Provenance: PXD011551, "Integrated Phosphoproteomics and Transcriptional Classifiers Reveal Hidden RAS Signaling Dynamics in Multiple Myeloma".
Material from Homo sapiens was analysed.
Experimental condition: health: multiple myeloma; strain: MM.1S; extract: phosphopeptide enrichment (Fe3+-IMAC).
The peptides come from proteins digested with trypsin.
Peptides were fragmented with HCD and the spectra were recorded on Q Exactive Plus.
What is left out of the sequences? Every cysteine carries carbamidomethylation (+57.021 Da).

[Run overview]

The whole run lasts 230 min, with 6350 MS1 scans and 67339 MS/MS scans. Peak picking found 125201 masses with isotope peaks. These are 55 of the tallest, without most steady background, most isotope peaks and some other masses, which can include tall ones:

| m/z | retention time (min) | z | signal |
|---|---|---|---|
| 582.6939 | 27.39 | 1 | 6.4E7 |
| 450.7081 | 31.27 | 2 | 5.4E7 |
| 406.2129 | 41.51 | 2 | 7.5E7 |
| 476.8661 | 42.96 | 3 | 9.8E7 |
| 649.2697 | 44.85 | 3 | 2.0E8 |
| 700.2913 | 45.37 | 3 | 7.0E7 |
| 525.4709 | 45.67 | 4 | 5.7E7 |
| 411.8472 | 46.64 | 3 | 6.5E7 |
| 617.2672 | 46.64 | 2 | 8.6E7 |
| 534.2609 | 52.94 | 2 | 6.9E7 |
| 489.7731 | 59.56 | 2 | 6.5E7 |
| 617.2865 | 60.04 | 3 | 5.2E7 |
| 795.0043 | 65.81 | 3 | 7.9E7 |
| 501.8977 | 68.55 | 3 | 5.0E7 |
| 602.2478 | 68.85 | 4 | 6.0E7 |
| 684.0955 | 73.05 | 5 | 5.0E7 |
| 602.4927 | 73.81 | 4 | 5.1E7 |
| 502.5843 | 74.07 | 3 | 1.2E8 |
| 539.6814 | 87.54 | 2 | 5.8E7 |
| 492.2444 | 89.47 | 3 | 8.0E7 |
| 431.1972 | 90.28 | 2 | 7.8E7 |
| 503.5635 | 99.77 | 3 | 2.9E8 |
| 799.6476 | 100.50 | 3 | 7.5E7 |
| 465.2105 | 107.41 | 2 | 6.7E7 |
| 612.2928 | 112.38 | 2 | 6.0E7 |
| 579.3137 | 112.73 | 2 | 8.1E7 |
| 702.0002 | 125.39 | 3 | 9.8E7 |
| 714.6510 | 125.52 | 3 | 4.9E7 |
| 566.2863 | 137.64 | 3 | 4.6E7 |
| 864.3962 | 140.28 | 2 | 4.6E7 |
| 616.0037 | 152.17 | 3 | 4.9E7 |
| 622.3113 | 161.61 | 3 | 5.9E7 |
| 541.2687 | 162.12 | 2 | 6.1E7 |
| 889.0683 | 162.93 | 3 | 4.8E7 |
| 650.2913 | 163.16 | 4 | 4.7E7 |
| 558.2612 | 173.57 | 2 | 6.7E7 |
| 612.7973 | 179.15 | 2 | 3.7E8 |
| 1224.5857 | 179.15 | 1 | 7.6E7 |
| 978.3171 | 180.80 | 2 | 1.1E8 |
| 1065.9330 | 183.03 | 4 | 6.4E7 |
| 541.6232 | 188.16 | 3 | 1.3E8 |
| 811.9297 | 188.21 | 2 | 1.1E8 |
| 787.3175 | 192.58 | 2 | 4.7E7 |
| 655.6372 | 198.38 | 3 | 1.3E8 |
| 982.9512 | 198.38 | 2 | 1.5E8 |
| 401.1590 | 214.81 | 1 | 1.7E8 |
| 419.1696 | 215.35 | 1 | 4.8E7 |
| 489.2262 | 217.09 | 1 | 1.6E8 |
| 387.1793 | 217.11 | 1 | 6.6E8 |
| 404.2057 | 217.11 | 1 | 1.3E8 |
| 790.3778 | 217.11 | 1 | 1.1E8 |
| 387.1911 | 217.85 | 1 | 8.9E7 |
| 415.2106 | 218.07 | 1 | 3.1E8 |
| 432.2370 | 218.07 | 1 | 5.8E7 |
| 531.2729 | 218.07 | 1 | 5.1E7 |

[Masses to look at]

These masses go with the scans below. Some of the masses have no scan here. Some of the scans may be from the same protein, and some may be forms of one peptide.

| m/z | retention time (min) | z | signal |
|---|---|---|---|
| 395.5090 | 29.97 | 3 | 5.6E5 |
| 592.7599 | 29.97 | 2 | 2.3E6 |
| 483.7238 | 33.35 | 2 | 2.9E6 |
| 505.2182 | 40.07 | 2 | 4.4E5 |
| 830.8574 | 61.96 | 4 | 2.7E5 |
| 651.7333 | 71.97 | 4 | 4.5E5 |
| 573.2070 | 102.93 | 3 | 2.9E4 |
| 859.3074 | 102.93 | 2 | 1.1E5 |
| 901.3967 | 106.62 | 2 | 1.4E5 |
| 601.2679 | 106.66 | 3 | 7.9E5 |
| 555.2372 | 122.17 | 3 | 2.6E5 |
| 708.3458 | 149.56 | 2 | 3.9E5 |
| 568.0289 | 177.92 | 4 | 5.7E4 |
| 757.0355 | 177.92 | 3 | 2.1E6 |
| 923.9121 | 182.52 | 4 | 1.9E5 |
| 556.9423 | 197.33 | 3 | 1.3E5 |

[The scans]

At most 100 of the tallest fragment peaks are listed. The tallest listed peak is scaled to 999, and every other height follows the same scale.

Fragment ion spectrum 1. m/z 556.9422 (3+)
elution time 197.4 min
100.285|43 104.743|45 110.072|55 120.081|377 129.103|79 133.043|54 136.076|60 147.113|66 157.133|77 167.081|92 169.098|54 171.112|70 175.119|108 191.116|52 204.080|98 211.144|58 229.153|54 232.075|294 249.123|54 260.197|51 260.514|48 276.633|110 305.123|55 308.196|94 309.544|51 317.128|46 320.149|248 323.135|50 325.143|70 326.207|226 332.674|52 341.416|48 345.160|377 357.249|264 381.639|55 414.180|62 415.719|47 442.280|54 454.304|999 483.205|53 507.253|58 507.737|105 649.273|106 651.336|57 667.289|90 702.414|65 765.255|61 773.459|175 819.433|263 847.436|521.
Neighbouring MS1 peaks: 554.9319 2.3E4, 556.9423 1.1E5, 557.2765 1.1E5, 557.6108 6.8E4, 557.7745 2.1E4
Best hit: CALSS[+79.9663]PSLAFTPPIK
Certainty: moderate
Runners-up: CALSSPS[+79.9663]LAFTPPIK [very low]; CALS[+79.9663]SPSLAFTPPIK [very low]
Same sequence; the site is what is uncertain.
Assigned peaks under the best match:
ion	m/z
y4	454.304
b3	345.160
F immonium	120.081
b2	232.075
y3	357.249
y7	773.459
a2	204.080
int(PPI)	308.196
y1-H2O	129.103
y1	147.113
y6	702.414
b4-H2O	414.180
b7-H2O	765.255
int(PI)	211.144
a1	133.043
int(FT)	249.123
y2	260.197

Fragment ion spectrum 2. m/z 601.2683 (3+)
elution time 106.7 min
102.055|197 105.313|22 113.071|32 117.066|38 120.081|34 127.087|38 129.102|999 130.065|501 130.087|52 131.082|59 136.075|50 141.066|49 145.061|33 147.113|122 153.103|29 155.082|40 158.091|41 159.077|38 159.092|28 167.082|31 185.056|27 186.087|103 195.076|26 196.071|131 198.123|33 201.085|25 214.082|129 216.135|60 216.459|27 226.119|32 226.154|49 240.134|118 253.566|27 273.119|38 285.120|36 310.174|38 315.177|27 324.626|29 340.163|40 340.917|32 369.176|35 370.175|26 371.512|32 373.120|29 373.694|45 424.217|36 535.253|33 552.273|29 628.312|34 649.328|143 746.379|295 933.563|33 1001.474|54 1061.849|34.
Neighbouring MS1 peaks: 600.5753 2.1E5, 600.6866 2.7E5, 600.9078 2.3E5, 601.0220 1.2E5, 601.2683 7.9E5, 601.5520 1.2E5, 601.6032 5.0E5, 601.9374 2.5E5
Best hit: GSSANASKWS[+79.9663]PPQNYK
Certainty: high
Assigned peaks:
ion	m/z
y1-H2O	129.102
y6	746.379
y5	649.328
b3-H2O	214.082
y1	147.113
y8-H3PO4	1001.474
y1-NH3	130.087
Y immonium	136.075
y6^2	373.694
int(PQN)	340.163
a2	117.066
y2	310.174
int(SAN)	273.119
b4-H2O	285.120
y3	424.217
b2	145.061
y4-NH3	535.253
y4	552.273
W immonium	159.092

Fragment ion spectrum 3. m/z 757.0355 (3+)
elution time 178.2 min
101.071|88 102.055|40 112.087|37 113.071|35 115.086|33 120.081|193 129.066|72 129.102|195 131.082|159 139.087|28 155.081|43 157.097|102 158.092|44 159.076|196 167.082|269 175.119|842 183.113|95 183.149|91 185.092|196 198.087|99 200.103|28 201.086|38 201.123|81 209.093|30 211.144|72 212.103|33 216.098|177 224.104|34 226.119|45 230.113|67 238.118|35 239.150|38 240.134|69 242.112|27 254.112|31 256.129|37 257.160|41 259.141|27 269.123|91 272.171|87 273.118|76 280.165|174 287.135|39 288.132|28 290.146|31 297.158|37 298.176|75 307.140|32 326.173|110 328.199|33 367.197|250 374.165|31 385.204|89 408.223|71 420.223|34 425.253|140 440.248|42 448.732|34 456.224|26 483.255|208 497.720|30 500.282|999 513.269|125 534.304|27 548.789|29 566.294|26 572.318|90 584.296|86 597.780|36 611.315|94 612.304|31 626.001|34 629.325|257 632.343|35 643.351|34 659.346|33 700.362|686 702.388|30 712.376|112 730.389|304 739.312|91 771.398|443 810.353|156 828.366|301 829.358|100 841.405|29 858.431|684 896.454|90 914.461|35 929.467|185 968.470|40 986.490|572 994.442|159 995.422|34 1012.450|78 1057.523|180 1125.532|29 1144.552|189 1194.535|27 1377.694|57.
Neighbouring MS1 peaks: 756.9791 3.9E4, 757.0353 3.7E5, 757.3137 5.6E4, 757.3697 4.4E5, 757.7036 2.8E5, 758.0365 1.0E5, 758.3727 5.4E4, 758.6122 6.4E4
Best hit: KQS[+79.9663]VFSAPSLSAGASAAEPLDR
Certainty: very high
Assigned peaks:
ion	m/z
y4	500.282
y1	175.119
y6	700.362
y8	858.431
y10	986.490
y7	771.398
b7-H3PO4	730.389
b7	828.366
int(PS-H2O)	167.082
y5	629.325
y4-NH3	483.255
int(SA)	159.076
int(PS)	185.092
b2-H2O^2	120.081
y12	1144.552
y9	929.467
y11	1057.523
int(SAG)	216.098
int(PSL-H2O)	280.165
b9-H2O	994.442
int(SA-CO)	131.082
b7-H2O	810.353
b4-H3PO4	425.253
int(PSLSAG)	513.269
int(PLD)	326.173
int(PS-CO)	157.097
int(SAG-H2O)	198.087
int(SL-H2O)	183.113
y5-H2O	611.315
b6-H2O	739.312
int(PL-CO)	183.149
b5-H3PO4	572.318
Q immonium	101.071
int(SL)	201.123
b9	1012.450
y2-NH3	273.118
int(PSL)	298.176
int(PL)	211.144
int(AG)	129.066
b2-NH3	240.134
int(ASA)	230.113
y1-NH3	158.092
b2	257.160
E immonium	102.055
int(SAGA)	287.135
b2-H2O	239.150
int(AE)	201.086
int(SAP)	256.129
R-NH3 immonium	112.087
b11-H2O^2	597.780
int(SAP-H2O)	238.118
b9-NH3	995.422
int(ASA-H2O)	212.103
b6-H3PO4	659.346
y2	290.146
y5-NH3	612.304
b9-H2O^2	497.720
b10	1125.532
y8-NH3	841.405
int(AGA)	200.103

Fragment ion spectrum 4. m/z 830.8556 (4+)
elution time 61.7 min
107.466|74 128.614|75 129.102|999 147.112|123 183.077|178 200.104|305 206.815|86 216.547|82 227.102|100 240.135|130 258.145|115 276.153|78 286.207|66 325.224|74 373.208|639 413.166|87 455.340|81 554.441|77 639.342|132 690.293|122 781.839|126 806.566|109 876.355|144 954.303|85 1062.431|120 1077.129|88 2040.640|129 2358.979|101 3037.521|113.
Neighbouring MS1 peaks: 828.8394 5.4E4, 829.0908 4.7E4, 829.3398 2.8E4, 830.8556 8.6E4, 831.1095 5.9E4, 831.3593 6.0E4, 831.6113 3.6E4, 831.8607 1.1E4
Best hit: AQKPVKEGQPS[+79.9663]PADEKGNDSDGEGESDDPEK
Certainty: low
Runners-up: AQKPVKEGQPSPADEKGNDS[+79.9663]DGEGESDDPEK [very low]
Same sequence; the site is what is uncertain.
Assigned peaks under the best match:
ion	m/z
y1-H2O	129.102
y3	373.208
b2	200.104
b2-NH3	183.077
y8	876.355
int(PVKEGQ)	639.342
y1	147.112
y6	690.293
y10	1062.431
y2-H2O	258.145
int(PADE)	413.166
y2	276.153
int(KPV)	325.224

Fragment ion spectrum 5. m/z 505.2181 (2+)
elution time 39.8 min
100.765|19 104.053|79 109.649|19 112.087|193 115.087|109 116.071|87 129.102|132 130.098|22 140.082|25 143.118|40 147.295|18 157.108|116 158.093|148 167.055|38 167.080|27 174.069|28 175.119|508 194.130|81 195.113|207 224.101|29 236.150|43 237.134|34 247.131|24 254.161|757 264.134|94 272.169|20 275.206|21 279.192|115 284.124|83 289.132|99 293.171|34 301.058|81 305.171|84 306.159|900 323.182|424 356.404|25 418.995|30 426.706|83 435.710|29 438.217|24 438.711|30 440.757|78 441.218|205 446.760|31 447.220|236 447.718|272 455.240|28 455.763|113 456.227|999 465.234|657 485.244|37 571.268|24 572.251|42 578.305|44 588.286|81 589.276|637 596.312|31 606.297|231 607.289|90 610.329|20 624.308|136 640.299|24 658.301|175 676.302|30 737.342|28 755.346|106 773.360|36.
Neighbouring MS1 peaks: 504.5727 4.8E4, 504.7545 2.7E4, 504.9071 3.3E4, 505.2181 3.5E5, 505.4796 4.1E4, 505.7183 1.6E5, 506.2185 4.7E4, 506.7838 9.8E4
Best hit: RPS[+79.9663]PGEMR
Certainty: very high
Assigned peaks:
ion	m/z
parent-H3PO4^2	456.227
y2	306.159
b2	254.161
y5	589.276
y1	175.119
b3-H3PO4	323.182
b6-H3PO4	606.297
R-NH3 immonium	112.087
y6-H3PO4	658.301
y1-NH3	158.093
y1-H2O	157.108
y7-H3PO4	755.346
y2-NH3	289.132
int(PGE)	284.124
M immonium	104.053
b2-H2O	236.150
y5-NH3	572.251
b2-NH3	237.134
b7-H3PO4	737.342
y5-H2O	571.268

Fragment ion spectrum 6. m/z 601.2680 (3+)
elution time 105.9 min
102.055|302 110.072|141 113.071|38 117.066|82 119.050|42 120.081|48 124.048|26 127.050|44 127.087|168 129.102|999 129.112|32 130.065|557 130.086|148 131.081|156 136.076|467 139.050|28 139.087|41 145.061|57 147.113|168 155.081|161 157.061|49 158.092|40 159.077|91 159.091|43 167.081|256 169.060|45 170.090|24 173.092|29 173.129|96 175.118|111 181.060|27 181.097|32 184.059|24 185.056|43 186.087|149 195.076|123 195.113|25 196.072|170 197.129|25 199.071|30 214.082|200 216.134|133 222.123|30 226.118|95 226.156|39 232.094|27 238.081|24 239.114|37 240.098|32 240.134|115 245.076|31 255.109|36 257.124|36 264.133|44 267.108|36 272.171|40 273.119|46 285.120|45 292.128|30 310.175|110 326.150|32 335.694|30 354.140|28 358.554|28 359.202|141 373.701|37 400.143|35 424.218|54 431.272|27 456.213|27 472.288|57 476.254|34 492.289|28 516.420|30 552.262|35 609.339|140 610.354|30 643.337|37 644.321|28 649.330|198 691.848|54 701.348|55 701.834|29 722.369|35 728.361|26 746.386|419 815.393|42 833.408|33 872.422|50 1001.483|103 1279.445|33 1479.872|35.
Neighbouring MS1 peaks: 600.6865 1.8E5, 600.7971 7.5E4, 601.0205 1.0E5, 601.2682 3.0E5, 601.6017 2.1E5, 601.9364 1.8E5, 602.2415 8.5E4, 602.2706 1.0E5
Same precursor as scan 2. Recurring here: that scan's b2, y1, y2, y3, y5, y6 and y6^2.
Best hit: GSSANASKWS[+79.9663]PPQNYK
Certainty: high
Runners-up: GSSANAS[+79.9663]KWSPPQNYK [very low]
Same sequence; the site is what is uncertain.
Assigned peaks under the best match:
ion	m/z
y1-H2O	129.102
Y immonium	136.076
y6	746.386
b3-H2O	214.082
y5	649.330
y1	147.113
y1-NH3	130.086
y2	310.175
y8-H3PO4	1001.483
a2	117.066
b2	145.061
y12-H3PO4^2	701.348
y3	424.218
int(SAN)	273.119
b4-H2O	285.120
b2-H2O	127.050
W immonium	159.091
y7-H3PO4	815.393
y6^2	373.701
int(ANA)	257.124
int(SAN-H2O)	255.109
b5-NH3	400.143
y11-H3PO4^2	644.321
b3	232.094

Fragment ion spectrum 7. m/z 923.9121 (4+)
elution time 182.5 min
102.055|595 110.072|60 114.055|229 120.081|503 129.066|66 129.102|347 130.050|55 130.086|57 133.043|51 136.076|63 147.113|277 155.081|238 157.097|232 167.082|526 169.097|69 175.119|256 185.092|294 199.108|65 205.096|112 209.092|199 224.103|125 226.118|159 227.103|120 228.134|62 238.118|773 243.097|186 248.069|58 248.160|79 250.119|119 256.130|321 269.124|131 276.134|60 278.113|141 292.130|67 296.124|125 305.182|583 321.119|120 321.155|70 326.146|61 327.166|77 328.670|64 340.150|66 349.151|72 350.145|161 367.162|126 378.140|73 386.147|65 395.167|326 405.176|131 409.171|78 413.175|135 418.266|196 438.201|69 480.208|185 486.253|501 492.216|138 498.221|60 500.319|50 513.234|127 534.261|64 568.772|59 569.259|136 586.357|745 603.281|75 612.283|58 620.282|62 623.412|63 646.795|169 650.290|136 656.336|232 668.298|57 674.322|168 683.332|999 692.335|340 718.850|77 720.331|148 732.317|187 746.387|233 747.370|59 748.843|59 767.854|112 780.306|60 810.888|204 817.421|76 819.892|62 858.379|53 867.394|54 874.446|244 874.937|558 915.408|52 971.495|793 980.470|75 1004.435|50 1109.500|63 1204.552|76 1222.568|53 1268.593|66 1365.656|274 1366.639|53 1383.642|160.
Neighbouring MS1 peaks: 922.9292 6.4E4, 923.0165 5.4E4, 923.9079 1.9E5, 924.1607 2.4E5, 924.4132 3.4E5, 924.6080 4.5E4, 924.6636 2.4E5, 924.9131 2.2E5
Best hit: [+42.0106]-AEPSAATQSHSISSSSFGAEPSAPGGGGS[+79.9663]PGACPALGTK
Certainty: high
Assigned peaks:
ion	m/z
y16-H3PO4^2	683.332
y10	971.495
int(PSA-H2O)	238.118
y6	586.357
E immonium	102.055
y3	305.182
int(PS-H2O)	167.082
F immonium	120.081
y10^2	486.253
y1-H2O	129.102
int(PSA)	256.130
int(PS)	185.092
y1	147.113
y16-H3PO4	1365.656
y9	874.446
int(PG)	155.081
y7	746.387
int(PS-CO)	157.097
b1	114.055
y19-H3PO4^2	810.888
int(EP-H2O)	209.092
y4	418.266
y16^2	732.317
b2	243.097
b5-H2O	480.208
b13-NH3^2	646.795
int(APG)	226.118
b6	569.259
int(FGAE)	405.176
int(PGGG)	269.124
int(EP)	227.103
int(FG)	205.096
y2	248.160
b4-H2O	409.171
y17-H3PO4^2	718.850
int(PSAA)	327.166
b12-H2O	1204.552
y8	817.421
b12-NH3^2	603.281
int(AP)	169.097
int(SFG)	292.130
y15-H3PO4	1268.593
b3	340.150
int(GA)	129.066
int(PGAC)	386.147
int(EP-CO)	199.108
int(PGGGG)	326.146
int(FGA)	276.134
b5	498.221
H immonium	110.072
y1-NH3	130.086
b9-H2O	867.394
b12	1222.568
y20-H2O^2	915.408
C(cam) immonium	133.043
b10-H2O	1004.435

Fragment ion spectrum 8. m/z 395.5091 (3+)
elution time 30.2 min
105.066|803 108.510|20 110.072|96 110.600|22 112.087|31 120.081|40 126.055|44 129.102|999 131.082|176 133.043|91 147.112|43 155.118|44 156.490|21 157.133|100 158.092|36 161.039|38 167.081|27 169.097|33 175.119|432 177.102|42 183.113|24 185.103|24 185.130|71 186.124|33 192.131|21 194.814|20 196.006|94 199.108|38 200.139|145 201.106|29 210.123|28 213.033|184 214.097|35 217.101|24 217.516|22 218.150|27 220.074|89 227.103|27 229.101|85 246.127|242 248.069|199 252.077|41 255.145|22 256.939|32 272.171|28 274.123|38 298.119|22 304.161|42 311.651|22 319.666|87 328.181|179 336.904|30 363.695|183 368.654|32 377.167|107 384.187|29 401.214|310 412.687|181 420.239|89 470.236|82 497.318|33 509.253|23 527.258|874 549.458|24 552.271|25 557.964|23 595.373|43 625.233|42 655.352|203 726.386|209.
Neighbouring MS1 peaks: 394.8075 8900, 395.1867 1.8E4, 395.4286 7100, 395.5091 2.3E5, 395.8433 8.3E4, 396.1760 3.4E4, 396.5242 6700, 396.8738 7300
Best hit: SCLAKGS[+79.9663]PER
Certainty: very high
Assigned peaks:
ion	m/z
y5-H3PO4	527.258
y1	175.119
y3	401.214
int(CL-CO)	246.127
y7-H3PO4	726.386
y6-H3PO4	655.352
b2	248.069
y7-H3PO4^2	363.695
y7^2	412.687
y6-H3PO4^2	328.181
int(AK)	200.139
y6^2	377.167
int(LA-CO)	157.133
C(cam) immonium	133.043
y8-H3PO4^2	420.239
a2	220.074
y4-H3PO4	470.236
int(LA)	185.130
y2	304.161
y5	625.233
int(CL)	274.123
int(PE-CO)	199.108
y1-NH3	158.092
int(KG)	186.124
y6-NH3^2	368.654
R-NH3 immonium	112.087
y3-NH3	384.187
int(PE)	227.103

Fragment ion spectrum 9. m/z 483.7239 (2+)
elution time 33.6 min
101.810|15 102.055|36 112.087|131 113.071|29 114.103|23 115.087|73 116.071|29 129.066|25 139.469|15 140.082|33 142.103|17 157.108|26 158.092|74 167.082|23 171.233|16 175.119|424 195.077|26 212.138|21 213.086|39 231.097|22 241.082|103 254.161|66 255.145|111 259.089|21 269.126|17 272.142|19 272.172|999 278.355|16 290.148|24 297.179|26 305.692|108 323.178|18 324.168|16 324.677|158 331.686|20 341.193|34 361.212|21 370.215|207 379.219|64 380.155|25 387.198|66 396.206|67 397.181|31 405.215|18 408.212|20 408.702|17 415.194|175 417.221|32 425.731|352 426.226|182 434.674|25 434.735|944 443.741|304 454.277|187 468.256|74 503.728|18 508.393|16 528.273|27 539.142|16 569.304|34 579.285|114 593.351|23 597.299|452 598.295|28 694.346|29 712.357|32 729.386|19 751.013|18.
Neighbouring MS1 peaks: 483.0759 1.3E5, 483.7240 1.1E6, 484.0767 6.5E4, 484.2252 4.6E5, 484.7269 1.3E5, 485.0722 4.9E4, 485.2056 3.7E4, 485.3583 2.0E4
Best hit: EERLS[+79.9663]PR
Certainty: very high
Assigned peaks:
ion	m/z
y2	272.172
parent-H3PO4^2	434.735
b5-H3PO4	597.299
y1	175.119
y6-H3PO4^2	370.215
y4-H3PO4	454.277
b3	415.194
R-NH3 immonium	112.087
y2-NH3	255.145
y5-H3PO4^2	305.692
b2-H2O	241.082
y1-NH3	158.092
a3	387.198
y2-H2O	254.161
a1	102.055
y3-H3PO4	341.193
b3-H2O	397.181
b6-H3PO4	694.346
b4	528.273
y1-H2O	157.108
a2	231.097
b2	259.089

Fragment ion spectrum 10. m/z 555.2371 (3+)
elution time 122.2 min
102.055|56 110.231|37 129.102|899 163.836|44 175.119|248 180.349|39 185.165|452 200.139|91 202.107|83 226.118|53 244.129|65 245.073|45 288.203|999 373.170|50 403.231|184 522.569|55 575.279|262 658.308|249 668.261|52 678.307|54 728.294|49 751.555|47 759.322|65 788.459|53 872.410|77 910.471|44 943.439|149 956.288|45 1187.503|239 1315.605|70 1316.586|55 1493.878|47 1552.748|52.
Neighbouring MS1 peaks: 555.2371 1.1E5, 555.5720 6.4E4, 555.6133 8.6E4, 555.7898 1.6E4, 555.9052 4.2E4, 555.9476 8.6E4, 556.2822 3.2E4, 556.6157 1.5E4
Best hit: KDVCSWS[+79.9663]TGM[+15.9949]QLR
Certainty: very low
Runners-up: KDVCSWST[+79.9663]GM[+15.9949]QLR [very low]; KDVCS[+79.9663]WSTGM[+15.9949]QLR [very low]
Same sequence; the site is what is uncertain.
Assigned peaks under the best match:
ion	m/z
y2	288.203
y1	175.119
b2	244.129
b6-NH3	759.322
parent-H3PO4^3	522.569
b2-H2O	226.118

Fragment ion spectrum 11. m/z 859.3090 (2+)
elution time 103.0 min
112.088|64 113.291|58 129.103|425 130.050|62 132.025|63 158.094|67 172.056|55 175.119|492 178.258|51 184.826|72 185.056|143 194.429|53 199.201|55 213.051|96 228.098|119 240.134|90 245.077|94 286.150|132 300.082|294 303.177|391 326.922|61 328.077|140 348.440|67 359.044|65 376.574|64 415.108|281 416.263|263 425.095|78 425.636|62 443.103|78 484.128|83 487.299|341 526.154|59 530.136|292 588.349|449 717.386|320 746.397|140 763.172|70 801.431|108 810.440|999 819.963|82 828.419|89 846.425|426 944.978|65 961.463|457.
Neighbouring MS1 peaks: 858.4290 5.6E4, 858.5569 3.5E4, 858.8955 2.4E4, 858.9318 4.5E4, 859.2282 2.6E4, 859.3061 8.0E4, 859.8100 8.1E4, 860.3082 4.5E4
Best hit: DS[+79.9663]DDDEDEETAIQR
Certainty: very high
Assigned peaks:
ion	m/z
y1	175.119
y8	961.463
y5	588.349
y7	846.425
y2	303.177
y4	487.299
y6	717.386
b3-H3PO4	300.082
b5-H3PO4	530.136
b4-H3PO4	415.108
y3	416.263
b2-H3PO4	185.056
y2-NH3	286.150
int(DE)	245.077
y7-H2O	828.419
y1-NH3	158.094
R-NH3 immonium	112.088

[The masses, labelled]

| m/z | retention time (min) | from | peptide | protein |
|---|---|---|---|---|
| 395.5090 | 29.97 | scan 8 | SCLAKGS[+79.9663]PER | PPP1R18 |
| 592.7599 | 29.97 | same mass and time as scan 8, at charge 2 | SCLAKGS[+79.9663]PER | PPP1R18 |
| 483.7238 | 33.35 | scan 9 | EERLS[+79.9663]PR | PPP1R18 |
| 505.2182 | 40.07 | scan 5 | RPS[+79.9663]PGEMR | PPP1R18 |
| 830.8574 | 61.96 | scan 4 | AQKPVKEGQPS[+79.9663]PADEKGNDSDGEGESDDPEK (uncertain) | VPS4B, if the peptide is right |
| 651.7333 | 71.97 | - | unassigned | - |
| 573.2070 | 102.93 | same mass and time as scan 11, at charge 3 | DS[+79.9663]DDDEDEETAIQR | ZFYVE19 |
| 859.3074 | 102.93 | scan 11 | DS[+79.9663]DDDEDEETAIQR | ZFYVE19 |
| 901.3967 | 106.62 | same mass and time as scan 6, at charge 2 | GSSANASKWS[+79.9663]PPQNYK (site uncertain) | ZFYVE19 |
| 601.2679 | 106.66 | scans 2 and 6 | GSSANASKWS[+79.9663]PPQNYK | ZFYVE19 |
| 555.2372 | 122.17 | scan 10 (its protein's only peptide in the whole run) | KDVCSWS[+79.9663]TGM[+15.9949]QLR (only a guess) | MYO5B, if the peptide is right (rests on one peptide) |
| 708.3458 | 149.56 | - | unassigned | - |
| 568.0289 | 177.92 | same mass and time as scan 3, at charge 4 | KQS[+79.9663]VFSAPSLSAGASAAEPLDR | ITPR3 |
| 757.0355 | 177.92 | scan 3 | KQS[+79.9663]VFSAPSLSAGASAAEPLDR | ITPR3 |
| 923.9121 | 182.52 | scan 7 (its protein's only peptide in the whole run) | [+42.0106]-AEPSAATQSHSISSSSFGAEPSAPGGGGS[+79.9663]PGACPALGTK | RTN3 (rests on one peptide) |
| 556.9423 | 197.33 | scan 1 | CALSS[+79.9663]PSLAFTPPIK (site uncertain) | NUP35 |

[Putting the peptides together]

- Scans 2, 6 and 11: 2 peptides of Abscission/NoCut checkpoint regulator (ZFYVE19, Q96K21). These scans cover residues 135-150 and 353-366 of its 471 residues.
- Scans 5, 8 and 9: 3 peptides of Phostensin (PPP1R18, Q6NYC8). These scans cover residues 123-130, 141-147 and 524-533 of its 613 residues.